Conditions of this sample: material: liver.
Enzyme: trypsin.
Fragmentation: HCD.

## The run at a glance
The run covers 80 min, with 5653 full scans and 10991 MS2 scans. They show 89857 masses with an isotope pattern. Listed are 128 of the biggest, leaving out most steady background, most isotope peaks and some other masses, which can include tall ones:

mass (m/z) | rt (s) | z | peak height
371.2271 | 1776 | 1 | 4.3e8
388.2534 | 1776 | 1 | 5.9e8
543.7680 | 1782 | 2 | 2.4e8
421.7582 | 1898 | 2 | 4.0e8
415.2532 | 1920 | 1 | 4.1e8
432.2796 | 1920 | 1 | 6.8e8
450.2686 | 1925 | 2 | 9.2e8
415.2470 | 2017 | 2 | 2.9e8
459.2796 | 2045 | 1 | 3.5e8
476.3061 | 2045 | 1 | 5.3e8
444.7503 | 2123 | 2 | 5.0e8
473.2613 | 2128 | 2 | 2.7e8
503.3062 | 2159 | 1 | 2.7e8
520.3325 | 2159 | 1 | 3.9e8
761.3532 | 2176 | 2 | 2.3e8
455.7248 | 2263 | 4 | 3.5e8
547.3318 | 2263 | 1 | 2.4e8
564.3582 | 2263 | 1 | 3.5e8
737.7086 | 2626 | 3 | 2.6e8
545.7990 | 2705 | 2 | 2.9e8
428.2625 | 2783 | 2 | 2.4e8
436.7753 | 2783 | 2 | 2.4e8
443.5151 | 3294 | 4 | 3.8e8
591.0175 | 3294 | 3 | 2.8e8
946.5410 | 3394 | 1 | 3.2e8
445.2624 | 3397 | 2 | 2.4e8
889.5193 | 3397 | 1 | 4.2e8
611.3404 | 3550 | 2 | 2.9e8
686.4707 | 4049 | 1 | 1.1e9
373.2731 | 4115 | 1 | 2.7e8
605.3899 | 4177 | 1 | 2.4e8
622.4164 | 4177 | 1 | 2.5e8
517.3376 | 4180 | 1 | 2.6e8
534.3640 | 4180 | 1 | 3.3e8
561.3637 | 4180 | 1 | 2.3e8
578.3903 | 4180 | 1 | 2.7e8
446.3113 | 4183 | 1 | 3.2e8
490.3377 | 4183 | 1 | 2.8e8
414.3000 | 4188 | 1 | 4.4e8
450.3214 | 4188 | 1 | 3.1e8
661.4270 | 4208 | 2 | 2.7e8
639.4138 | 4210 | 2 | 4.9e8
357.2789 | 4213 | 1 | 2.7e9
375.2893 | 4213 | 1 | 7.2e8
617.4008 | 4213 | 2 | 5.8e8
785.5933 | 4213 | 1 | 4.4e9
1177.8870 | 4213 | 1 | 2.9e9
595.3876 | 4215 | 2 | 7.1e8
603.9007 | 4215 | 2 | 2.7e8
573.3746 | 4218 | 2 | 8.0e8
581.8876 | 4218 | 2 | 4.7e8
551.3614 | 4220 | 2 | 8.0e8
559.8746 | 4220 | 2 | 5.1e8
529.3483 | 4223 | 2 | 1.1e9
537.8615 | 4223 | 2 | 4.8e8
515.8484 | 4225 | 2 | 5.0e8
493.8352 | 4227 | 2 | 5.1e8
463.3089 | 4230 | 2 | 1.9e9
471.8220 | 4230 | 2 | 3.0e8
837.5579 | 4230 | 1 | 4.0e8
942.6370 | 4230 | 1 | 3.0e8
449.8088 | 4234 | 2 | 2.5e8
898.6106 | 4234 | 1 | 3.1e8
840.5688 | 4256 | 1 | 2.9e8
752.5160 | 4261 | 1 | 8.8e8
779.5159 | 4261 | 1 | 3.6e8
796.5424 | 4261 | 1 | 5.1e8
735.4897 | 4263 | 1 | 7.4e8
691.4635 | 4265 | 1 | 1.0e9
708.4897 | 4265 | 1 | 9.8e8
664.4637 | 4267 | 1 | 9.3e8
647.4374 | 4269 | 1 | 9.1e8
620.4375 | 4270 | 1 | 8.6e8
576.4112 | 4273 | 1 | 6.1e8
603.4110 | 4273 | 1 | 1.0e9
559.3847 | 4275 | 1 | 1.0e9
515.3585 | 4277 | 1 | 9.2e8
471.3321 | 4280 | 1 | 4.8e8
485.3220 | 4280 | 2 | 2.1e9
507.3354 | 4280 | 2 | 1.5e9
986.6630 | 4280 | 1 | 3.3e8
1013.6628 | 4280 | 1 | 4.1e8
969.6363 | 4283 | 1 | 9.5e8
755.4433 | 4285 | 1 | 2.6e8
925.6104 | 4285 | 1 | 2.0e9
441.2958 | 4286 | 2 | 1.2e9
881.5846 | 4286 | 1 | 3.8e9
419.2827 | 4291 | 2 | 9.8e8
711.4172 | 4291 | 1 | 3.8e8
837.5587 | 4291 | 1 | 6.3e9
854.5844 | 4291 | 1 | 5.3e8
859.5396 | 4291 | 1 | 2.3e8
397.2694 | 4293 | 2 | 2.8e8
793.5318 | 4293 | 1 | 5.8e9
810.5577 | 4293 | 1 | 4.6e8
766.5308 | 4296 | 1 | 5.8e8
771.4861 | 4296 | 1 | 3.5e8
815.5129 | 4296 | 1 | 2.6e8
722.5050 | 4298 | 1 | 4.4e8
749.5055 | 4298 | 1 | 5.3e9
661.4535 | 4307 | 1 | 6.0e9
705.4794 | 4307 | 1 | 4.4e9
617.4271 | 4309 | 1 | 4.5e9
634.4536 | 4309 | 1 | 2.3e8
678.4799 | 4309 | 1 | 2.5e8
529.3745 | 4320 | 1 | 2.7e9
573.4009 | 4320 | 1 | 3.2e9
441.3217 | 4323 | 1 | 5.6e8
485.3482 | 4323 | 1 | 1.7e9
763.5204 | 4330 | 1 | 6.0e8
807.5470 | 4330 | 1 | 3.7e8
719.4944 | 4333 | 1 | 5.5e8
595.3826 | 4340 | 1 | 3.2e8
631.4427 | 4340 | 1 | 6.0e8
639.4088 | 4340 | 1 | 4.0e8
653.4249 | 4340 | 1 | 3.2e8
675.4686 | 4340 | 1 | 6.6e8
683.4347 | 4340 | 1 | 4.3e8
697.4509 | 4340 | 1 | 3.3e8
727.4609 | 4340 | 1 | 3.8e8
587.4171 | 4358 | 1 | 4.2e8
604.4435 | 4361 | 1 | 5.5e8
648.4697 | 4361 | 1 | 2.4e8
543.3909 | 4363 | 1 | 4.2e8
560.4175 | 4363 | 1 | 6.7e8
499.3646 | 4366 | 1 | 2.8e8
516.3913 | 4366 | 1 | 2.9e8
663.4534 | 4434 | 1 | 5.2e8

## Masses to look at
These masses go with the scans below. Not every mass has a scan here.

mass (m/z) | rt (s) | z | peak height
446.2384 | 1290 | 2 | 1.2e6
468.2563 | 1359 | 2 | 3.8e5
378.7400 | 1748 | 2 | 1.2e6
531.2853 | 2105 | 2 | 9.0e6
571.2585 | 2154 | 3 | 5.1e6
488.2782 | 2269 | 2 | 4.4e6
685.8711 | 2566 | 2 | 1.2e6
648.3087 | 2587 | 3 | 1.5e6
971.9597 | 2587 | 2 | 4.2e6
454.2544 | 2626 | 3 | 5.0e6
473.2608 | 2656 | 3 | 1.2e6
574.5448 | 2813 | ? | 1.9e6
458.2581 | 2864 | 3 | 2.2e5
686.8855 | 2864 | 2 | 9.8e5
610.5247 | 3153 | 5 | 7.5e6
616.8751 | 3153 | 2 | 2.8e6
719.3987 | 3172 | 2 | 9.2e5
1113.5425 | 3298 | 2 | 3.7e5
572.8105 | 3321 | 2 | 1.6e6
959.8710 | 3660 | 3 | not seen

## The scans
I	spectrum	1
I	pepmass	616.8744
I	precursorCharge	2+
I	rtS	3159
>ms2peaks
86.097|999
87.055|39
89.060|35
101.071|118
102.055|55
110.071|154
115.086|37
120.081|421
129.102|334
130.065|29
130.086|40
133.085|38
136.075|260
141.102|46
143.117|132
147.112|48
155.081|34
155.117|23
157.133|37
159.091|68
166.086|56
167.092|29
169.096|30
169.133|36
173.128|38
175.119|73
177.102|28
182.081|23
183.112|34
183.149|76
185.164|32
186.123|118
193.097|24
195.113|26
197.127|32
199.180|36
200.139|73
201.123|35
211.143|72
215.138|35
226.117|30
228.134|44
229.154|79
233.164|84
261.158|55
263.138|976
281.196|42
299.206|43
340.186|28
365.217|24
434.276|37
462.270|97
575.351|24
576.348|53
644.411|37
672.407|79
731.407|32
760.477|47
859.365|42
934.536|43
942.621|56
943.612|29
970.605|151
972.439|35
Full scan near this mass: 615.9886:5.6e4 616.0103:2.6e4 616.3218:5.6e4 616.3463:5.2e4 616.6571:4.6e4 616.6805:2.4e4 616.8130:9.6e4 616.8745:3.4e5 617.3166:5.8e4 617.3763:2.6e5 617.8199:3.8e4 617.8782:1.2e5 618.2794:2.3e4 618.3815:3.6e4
Possible identities:
#1 GKLPPGPIPLPF, 0.65
Marked peaks: y(1) = 166.09, y(2) = 263.14, y(9) = 934.54, b(2) = 186.12, b(3) = 299.21, b(10) = 970.61, b(2)-17 = 169.10, b(3)-18 = 281.20, internal PG = 155.08, internal LP-28 = 183.15, internal PP = 195.11, internal LP = 211.14, internal LPPG = 365.22, internal PPGPI = 462.27, internal PGPIPL = 575.35, imm. L/I = 86.10, imm. F = 120.08

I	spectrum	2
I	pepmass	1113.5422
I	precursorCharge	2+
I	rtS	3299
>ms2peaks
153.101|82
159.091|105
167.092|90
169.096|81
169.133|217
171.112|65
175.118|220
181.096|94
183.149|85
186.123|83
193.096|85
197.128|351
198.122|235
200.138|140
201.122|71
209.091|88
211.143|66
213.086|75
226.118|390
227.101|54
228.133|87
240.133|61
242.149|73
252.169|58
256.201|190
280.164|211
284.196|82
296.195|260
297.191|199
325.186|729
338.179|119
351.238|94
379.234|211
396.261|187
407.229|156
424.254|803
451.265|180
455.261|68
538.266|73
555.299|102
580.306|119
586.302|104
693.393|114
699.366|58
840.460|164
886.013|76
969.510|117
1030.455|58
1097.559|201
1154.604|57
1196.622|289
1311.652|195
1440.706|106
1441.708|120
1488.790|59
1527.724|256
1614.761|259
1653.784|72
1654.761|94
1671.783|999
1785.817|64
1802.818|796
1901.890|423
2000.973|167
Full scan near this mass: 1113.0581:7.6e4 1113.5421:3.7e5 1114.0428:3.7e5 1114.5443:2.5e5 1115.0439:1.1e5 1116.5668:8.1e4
Possible identities:
#1 [+57.0215]-APVVMGSSEDVQEFLEIYR, 0.55
Marked peaks: y(1) = 175.12, y(2) = 338.18, y(3) = 451.27, y(4) = 580.31, y(5) = 693.39, y(6) = 840.46, y(7) = 969.51, y(8) = 1097.56, y(9) = 1196.62, y(10) = 1311.65, y(11) = 1440.71, y(12) = 1527.72, y(13) = 1614.76, y(14) = 1671.78, y(15) = 1802.82, y(16) = 1901.89, y(17) = 2000.97, b(2) = 226.12, b(3) = 325.19, b(4) = 424.25, b(5) = 555.30, b(10) = 1030.46, y(14)-18 = 1653.78, y(14)-17 = 1654.76, a(2) = 198.12, a(3) = 297.19, a(4) = 396.26, internal PV-28 = 169.13, internal PV = 197.13, internal VQ-28 = 200.14, internal VQ = 228.13, internal PVV = 296.20, y(11) 13C = 1441.71

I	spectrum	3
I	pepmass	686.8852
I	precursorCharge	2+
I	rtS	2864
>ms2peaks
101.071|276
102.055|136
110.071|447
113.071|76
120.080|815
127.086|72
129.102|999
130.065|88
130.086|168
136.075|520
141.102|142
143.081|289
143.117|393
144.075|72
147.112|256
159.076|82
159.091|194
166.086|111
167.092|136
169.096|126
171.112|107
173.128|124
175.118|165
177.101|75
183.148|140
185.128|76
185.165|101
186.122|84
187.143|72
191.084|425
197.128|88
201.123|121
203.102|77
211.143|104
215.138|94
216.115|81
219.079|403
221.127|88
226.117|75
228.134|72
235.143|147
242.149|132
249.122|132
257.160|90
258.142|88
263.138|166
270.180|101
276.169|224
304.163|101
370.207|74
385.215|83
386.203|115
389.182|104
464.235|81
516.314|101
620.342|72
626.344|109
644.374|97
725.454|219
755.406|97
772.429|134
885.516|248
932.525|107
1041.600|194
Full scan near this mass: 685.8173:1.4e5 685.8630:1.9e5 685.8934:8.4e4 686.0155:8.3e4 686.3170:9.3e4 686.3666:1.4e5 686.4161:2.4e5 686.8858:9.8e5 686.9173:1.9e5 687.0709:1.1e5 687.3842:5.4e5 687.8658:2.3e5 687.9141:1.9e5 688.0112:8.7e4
Possible identities:
#1 SMLGVIQQLQQK, 0.99
Marked peaks: y(1) = 147.11, y(4) = 516.31, y(5) = 644.37, y(6) = 772.43, y(7) = 885.52, y(9) = 1041.60, b(2) = 219.08, b(4) = 389.18, y(1)-18 = 129.10, y(1)-17 = 130.09, y(2)-18 = 257.16, y(2)-17 = 258.14, y(3)-18 = 385.22, y(3)-17 = 386.20, y(6)-17 = 755.41, a(2) = 191.08, a(3) = 304.16, internal LGV = 270.18, internal IQQ = 370.21, imm. Q = 101.07

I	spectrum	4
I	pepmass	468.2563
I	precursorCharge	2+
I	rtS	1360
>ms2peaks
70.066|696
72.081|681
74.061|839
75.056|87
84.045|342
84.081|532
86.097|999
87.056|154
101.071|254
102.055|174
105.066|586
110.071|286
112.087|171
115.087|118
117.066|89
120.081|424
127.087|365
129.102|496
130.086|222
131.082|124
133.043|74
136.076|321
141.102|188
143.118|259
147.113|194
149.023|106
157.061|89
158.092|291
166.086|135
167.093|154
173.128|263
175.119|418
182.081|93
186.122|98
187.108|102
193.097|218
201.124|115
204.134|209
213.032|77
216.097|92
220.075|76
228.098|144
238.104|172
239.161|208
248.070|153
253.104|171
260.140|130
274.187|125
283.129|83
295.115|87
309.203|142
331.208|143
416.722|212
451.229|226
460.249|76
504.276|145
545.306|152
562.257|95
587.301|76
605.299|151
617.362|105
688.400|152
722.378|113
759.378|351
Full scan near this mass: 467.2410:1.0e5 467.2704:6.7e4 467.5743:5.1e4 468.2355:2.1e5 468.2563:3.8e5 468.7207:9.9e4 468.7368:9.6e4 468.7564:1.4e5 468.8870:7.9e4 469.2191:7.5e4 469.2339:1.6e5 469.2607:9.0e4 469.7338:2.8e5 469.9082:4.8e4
Possible identities:
#1 [+57.0215]-RYVEVGR, 0.50
Marked peaks: y(1) = 175.12, y(3) = 331.21, y(4) = 460.25, y(6) = 722.38, b(4) = 605.30, y(1)-17 = 158.09, imm. V = 72.08, imm. E-18 = 84.05, imm. E = 102.06, imm. R-17 = 112.09, imm. Y = 136.08

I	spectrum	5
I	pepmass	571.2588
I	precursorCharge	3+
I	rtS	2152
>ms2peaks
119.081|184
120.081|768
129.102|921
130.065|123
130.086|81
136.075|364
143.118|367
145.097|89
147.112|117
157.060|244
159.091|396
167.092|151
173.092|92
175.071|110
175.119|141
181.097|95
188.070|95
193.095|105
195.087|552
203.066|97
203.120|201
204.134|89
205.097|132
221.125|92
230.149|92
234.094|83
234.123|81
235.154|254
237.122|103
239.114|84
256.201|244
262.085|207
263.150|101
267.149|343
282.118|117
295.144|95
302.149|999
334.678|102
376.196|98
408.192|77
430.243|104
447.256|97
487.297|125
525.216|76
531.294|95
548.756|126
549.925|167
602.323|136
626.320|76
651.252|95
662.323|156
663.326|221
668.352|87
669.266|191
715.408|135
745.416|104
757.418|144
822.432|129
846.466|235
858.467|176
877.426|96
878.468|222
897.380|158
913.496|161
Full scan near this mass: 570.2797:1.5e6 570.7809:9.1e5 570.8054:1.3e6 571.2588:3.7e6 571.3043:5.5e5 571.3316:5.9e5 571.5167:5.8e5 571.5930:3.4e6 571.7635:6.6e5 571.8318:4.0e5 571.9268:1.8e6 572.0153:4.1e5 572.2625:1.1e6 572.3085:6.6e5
Possible identities:
#1 HGSWGSGLDM[+15.9949]HTKPW, 0.99
Marked peaks: y(1) = 205.10, y(2) = 302.15, y(3) = 430.24, y(4) = 531.29, y(5) = 668.35, y(5)^2 = 334.68, y(6)^2 = 408.19, b(2) = 195.09, b(3) = 282.12, b(5) = 525.22, b(7) = 669.27, b(9) = 897.38, y(6)-64^2 = 376.20, a(2) = 167.09, precursor-64^3 = 549.93, imm. W = 159.09

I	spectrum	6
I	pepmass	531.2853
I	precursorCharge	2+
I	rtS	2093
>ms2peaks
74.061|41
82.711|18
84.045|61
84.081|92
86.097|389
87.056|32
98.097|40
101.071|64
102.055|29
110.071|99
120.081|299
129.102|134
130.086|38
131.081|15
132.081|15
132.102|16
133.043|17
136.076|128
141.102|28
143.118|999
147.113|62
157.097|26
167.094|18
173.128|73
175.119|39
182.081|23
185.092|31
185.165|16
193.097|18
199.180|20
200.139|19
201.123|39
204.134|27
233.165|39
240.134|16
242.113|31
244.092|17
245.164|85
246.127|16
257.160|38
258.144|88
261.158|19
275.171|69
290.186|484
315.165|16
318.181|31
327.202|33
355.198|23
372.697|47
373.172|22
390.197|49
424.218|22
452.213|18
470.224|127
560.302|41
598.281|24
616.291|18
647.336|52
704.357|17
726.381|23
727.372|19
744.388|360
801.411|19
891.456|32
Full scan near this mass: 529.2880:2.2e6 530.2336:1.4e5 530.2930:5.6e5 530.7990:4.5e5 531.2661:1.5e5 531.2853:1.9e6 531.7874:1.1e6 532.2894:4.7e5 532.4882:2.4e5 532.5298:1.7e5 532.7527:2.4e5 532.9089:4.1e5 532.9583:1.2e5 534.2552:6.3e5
Possible identities: unidentified

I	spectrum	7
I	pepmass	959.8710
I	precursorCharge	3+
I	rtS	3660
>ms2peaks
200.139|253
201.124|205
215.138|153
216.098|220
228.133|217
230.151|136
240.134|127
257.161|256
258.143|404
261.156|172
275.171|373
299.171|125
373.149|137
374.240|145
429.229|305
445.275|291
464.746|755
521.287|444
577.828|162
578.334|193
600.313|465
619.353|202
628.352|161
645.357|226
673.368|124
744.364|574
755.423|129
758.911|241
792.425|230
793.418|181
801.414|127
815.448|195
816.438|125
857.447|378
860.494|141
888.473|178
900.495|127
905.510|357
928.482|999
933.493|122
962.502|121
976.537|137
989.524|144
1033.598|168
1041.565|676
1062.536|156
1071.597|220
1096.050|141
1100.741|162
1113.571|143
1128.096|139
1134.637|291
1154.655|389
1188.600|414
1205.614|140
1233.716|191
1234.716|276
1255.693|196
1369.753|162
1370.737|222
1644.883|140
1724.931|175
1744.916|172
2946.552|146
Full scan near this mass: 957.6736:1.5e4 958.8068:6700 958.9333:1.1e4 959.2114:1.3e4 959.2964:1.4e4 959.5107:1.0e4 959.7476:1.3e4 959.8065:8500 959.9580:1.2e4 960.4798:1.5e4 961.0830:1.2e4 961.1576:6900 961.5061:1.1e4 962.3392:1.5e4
Possible identities: not identified

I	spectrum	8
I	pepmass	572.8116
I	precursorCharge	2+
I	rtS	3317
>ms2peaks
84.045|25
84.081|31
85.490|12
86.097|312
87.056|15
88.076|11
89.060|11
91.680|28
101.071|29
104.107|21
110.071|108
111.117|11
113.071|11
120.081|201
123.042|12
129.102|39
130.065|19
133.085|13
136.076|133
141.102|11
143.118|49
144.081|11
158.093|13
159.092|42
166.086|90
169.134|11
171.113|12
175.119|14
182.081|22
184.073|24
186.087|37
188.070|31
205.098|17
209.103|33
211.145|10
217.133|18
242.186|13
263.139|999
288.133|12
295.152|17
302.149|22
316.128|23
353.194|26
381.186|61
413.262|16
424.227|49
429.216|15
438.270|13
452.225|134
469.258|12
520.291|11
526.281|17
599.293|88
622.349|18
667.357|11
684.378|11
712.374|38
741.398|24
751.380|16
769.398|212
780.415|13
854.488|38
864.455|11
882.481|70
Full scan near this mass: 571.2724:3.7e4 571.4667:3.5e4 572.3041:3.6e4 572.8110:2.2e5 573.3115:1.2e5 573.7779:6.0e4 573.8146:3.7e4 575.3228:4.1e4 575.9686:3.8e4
Possible identities:
#1 SGVHAFLGIPF, 0.99
Marked peaks: y(1) = 166.09, y(2) = 263.14, b(4) = 381.19, b(5) = 452.23, b(6) = 599.29, b(7) = 712.37, b(8) = 769.40, b(9) = 882.48, b(8)-18 = 751.38, a(4) = 353.19, a(5) = 424.23, a(7) = 684.38, a(8) = 741.40, a(9) = 854.49, internal LG-28 = 143.12, internal LG = 171.11, internal HA = 209.10, internal IP = 211.15, internal HAFL = 469.26, imm. L/I = 86.10, imm. H = 110.07, imm. F = 120.08

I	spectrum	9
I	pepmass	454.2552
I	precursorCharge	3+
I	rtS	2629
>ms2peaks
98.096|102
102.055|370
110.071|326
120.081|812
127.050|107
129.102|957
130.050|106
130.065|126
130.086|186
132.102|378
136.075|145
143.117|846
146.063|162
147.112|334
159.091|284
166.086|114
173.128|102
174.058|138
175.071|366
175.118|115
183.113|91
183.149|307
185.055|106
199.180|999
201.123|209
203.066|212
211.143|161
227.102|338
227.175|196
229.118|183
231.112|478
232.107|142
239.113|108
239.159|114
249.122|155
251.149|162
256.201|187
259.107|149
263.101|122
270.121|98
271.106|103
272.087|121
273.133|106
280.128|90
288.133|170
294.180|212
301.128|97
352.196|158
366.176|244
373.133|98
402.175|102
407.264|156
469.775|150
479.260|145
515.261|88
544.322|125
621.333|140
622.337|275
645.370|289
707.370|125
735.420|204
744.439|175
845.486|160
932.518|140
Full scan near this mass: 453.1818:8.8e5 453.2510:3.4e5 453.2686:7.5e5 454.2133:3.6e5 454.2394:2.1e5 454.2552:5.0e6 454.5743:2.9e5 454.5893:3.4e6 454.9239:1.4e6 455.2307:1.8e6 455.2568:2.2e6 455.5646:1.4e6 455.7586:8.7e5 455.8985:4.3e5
Possible identities:
#1 LLDSSTVTHLFK, 0.99
Marked peaks: y(1) = 147.11, y(2) = 294.18, y(3) = 407.26, y(4) = 544.32, y(5) = 645.37, y(6) = 744.44, y(7) = 845.49, y(8) = 932.52, b(2) = 227.18, y(1)-18 = 129.10, y(1)-17 = 130.09, a(2) = 199.18, internal THL = 352.20, imm. H = 110.07, imm. F = 120.08

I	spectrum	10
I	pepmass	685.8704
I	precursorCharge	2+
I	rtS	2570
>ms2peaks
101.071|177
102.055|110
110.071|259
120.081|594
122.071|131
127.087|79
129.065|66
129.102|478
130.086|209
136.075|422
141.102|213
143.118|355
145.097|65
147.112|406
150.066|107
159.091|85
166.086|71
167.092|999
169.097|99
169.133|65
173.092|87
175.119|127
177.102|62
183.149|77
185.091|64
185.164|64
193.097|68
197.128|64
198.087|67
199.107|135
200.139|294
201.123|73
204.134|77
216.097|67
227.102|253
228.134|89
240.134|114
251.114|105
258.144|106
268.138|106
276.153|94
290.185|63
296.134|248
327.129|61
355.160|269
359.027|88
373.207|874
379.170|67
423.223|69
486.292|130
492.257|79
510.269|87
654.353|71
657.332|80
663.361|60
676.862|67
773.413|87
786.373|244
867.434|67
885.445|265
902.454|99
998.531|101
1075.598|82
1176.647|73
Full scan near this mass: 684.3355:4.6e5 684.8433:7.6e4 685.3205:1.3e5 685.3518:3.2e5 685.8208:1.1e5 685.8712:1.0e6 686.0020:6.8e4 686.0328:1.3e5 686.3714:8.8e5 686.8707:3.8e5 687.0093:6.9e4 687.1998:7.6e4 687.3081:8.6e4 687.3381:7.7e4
Possible identities:
#1 H[+57.0215]TTIFEVLPEK, 0.45
#2 [+57.0215]-HTTIFEVLPEK, 0.40
Marked peaks, taking the likeliest candidate: y(1) = 147.11, y(2) = 276.15, y(3) = 373.21, y(4) = 486.29, y(9) = 1075.60, y(10) = 1176.65, b(2) = 296.13, b(4) = 510.27, b(5) = 657.33, b(6) = 786.37, b(7) = 885.45, b(8) = 998.53, y(1)-18 = 129.10, y(1)-17 = 130.09, y(2)-18 = 258.14, b(3)-18 = 379.17, b(4)-18 = 492.26, b(7)-18 = 867.43, a(1) = 167.09, a(2) = 268.14, precursor-18^2 = 676.86, internal PE-28 = 199.11, internal PE = 227.10, imm. E = 102.06, imm. H = 110.07, imm. F = 120.08

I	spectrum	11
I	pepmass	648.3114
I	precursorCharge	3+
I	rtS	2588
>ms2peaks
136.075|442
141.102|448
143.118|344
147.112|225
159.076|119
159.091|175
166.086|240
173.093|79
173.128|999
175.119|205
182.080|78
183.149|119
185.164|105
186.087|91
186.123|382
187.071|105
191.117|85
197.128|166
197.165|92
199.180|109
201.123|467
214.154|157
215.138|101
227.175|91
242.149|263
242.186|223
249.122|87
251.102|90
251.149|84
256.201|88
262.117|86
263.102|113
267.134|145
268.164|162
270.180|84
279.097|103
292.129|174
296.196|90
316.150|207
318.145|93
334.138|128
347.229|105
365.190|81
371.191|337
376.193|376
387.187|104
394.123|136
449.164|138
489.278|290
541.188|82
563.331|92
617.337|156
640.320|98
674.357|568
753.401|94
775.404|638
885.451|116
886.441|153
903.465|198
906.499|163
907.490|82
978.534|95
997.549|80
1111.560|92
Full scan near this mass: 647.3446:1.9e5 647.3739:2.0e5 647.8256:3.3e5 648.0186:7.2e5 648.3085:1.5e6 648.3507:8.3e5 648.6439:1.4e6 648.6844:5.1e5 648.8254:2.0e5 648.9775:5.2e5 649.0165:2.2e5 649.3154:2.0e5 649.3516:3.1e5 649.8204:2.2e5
Possible identities:
#1 TVDAFDYDLQTGQISNR, 0.99
Marked peaks: y(1) = 175.12, y(3) = 376.19, y(4) = 489.28, y(5) = 617.34, y(6) = 674.36, y(7) = 775.40, y(8) = 903.47, b(2) = 201.12, b(3) = 316.15, b(4) = 387.19, y(8)-18 = 885.45, y(8)-17 = 886.44, a(2) = 173.13, internal TG = 159.08, internal GQ = 186.09, internal DA = 187.07, internal LQ-28 = 214.15, internal LQ = 242.15, internal DY-28 = 251.10, internal FD = 263.10, internal DY = 279.10, internal DAF = 334.14, internal DYD = 394.12, internal DAFD = 449.16, imm. Y = 136.08

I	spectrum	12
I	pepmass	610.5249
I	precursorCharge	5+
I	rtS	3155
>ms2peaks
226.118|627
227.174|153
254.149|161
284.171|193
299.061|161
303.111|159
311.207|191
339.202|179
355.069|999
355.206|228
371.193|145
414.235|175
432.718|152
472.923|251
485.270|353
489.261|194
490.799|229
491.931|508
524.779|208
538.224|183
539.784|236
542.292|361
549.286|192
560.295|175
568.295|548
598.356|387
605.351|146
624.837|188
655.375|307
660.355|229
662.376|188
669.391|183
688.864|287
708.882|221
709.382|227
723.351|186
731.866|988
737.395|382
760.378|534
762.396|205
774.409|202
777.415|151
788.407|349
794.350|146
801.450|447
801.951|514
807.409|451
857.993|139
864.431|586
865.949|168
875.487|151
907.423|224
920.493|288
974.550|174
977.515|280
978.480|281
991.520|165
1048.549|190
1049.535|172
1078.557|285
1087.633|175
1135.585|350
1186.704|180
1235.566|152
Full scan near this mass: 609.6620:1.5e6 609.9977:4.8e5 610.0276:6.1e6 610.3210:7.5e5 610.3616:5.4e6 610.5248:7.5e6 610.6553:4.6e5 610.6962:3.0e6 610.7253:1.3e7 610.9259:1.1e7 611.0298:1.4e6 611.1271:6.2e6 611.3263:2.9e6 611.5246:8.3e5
Possible identities:
#1 KVADALANAAGHLDDLPGALSALSDLH[+57.0215]AHK, 0.85
Marked peaks: y(2) = 284.17, y(3) = 355.21, y(4) = 549.29, y(5) = 662.38, y(7) = 864.43, y(7)^2 = 432.72, y(8) = 977.52, y(8)^2 = 489.26, y(9) = 1048.55, y(9)^2 = 524.78, y(10) = 1135.59, y(10)^2 = 568.30, y(11)^2 = 624.84, y(12)^2 = 660.36, y(13)^2 = 688.86, y(14)^2 = 737.40, y(14)^3 = 491.93, b(4) = 414.24, b(5) = 485.27, b(6) = 598.36, b(7) = 669.39, b(12)^2 = 560.30, b(15)^2 = 731.87, b(16)^2 = 788.41, y(6)-17 = 760.38, b(15)-17^2 = 723.35, internal PGA = 226.12, internal LPGA = 339.20, internal ADAL = 371.19

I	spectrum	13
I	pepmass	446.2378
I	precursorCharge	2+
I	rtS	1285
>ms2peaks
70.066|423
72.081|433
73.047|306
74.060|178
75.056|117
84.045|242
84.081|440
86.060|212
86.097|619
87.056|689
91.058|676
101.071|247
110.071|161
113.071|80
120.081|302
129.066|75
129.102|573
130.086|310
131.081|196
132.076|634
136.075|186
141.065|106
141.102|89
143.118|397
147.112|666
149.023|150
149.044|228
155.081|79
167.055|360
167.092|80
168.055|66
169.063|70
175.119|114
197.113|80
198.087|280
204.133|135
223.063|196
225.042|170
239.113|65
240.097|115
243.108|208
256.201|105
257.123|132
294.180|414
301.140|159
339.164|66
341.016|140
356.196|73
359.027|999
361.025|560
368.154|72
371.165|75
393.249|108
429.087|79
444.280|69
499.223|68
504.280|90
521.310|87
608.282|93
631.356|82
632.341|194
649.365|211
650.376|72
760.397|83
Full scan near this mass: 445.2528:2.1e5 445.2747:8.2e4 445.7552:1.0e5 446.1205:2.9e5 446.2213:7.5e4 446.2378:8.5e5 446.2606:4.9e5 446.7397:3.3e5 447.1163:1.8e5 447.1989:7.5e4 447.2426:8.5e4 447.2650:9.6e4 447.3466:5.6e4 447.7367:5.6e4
Possible identities:
#1 [+57.0215]-GQQQVFK, 0.75
Marked peaks: y(1) = 147.11, y(2) = 294.18, y(3) = 393.25, y(4) = 521.31, y(5) = 649.37, b(2) = 243.11, b(3) = 371.17, b(4) = 499.22, y(1)-18 = 129.10, y(1)-17 = 130.09, y(4)-17 = 504.28, y(5)-17 = 632.34, y(6)-17 = 760.40, a(1) = 87.06, imm. V = 72.08, imm. Q-17 = 84.05, imm. K-17 = 84.08, imm. Q = 101.07, imm. F = 120.08

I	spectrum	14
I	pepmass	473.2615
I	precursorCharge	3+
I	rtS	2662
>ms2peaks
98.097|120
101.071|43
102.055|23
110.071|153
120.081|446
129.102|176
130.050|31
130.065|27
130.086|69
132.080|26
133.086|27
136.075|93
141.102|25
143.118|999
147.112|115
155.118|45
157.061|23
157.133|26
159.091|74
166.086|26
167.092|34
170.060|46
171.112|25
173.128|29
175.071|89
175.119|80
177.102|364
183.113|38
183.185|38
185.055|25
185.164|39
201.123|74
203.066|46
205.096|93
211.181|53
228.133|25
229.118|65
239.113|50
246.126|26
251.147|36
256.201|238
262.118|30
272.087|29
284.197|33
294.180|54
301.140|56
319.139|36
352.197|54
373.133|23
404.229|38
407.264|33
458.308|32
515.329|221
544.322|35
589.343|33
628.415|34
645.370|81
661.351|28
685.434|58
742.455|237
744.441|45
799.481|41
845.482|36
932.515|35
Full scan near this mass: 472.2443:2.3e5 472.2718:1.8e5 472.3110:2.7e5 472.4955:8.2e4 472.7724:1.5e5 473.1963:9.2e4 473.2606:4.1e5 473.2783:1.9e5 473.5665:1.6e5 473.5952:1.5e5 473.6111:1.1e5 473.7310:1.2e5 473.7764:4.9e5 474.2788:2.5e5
Against scan 9, the neutral mass is about 57.02 Da heavier. Shared peaks include that scan's y(1), y(2), y(3), y(4), y(5), y(6), y(7) and y(8). Shifted by that mass: scan 9's b(2) to 284.20.
Possible identities:
#1 [+57.0215]-LLDSSTVTHLFK, 0.75
Marked peaks: y(1) = 147.11, y(2) = 294.18, y(3) = 407.26, y(4) = 544.32, y(5) = 645.37, y(6) = 744.44, y(7) = 845.48, y(8) = 932.52, b(1) = 171.11, b(2) = 284.20, y(1)-18 = 129.10, y(1)-17 = 130.09, a(1) = 143.12, a(2) = 256.20, internal SS-18 = 157.06, internal TV-28 = 173.13, internal SS = 175.07, internal TV-18 = 183.11, internal DS-18 = 185.06, internal TV = 201.12, internal DS = 203.07, internal LD = 229.12, internal TH = 239.11, internal HL = 251.15, internal THL = 352.20, imm. H = 110.07, imm. F = 120.08

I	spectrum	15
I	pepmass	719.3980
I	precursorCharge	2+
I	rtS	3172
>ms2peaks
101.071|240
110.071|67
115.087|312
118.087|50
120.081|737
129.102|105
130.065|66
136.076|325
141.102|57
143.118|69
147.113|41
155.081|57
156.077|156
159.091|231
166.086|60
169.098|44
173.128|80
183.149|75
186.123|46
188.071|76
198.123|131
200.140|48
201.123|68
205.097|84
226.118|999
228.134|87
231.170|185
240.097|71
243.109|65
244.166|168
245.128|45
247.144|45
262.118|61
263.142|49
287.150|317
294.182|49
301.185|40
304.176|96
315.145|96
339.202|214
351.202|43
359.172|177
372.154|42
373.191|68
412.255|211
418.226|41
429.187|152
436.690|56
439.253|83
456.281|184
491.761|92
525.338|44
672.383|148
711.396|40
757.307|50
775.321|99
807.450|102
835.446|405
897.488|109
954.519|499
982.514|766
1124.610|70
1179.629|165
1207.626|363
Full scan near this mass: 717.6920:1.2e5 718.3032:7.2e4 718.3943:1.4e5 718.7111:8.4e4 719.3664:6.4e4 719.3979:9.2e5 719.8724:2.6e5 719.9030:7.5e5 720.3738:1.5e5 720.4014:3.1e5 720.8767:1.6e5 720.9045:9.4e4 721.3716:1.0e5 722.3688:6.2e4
Possible identities:
#1 FRPSIAYFPQIV, 0.99
Marked peaks: y(1) = 118.09, y(2) = 231.17, y(4) = 456.28, b(2) = 304.18, b(6) = 672.38, b(7) = 835.45, b(7)^2 = 418.23, b(8) = 982.51, b(8)^2 = 491.76, b(10) = 1207.63, y(4)-17 = 439.25, b(2)-17 = 287.15, a(7) = 807.45, a(8) = 954.52, a(10) = 1179.63, internal PQI = 339.20, imm. Q = 101.07, imm. F = 120.08, imm. Y = 136.08

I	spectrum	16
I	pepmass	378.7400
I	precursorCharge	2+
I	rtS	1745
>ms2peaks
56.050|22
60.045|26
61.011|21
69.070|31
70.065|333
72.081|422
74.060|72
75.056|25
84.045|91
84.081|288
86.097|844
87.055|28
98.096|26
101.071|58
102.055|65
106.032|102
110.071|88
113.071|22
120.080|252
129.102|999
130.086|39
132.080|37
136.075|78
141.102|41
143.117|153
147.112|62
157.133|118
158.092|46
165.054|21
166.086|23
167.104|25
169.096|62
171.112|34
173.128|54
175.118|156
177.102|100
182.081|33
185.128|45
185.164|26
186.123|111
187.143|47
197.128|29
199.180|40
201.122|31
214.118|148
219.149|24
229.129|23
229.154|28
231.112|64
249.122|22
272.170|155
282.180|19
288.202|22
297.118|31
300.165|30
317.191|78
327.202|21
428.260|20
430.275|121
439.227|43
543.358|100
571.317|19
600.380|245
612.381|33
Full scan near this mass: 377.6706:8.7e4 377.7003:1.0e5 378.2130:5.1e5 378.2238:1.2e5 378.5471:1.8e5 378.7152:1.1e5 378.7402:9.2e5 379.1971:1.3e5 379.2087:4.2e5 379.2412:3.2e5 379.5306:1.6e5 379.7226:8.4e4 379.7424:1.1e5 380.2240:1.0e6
Possible identities:
#1 [+57.0215]-VGLIAAR, 0.85
Marked peaks: y(1) = 175.12, y(3) = 317.19, y(4) = 430.28, y(5) = 543.36, y(6) = 600.38, b(2) = 214.12, b(3) = 327.20, y(1)-17 = 158.09, y(2)-17 = 229.13, y(3)-17 = 300.17, a(1) = 129.10, a(2) = 186.12, internal GL-28 = 143.12, internal IA-28 = 157.13, internal GL = 171.11, internal IA = 185.13, imm. V = 72.08, imm. L/I = 86.10

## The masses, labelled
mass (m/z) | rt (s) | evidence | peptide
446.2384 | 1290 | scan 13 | [+57.0215]-GQQQVFK (uncertain)
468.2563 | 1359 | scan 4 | [+57.0215]-RYVEVGR (only a guess)
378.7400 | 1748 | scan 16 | [+57.0215]-VGLIAAR
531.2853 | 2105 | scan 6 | unlabelled
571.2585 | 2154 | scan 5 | HGSWGSGLDM[+15.9949]HTKPW
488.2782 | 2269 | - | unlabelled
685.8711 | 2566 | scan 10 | H[+57.0215]TTIFEVLPEK (site uncertain)
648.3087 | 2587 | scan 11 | TVDAFDYDLQTGQISNR
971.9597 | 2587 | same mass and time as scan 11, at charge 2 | TVDAFDYDLQTGQISNR
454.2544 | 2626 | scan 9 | LLDSSTVTHLFK
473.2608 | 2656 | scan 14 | [+57.0215]-LLDSSTVTHLFK (uncertain)
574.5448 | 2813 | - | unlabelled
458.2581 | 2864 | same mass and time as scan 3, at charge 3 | SMLGVIQQLQQK
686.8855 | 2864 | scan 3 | SMLGVIQQLQQK
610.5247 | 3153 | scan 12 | KVADALANAAGHLDDLPGALSALSDLH[+57.0215]AHK
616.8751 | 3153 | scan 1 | GKLPPGPIPLPF (uncertain)
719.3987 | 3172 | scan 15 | FRPSIAYFPQIV
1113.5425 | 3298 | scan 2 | [+57.0215]-APVVMGSSEDVQEFLEIYR (uncertain)
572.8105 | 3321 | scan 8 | SGVHAFLGIPF
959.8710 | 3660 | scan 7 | unlabelled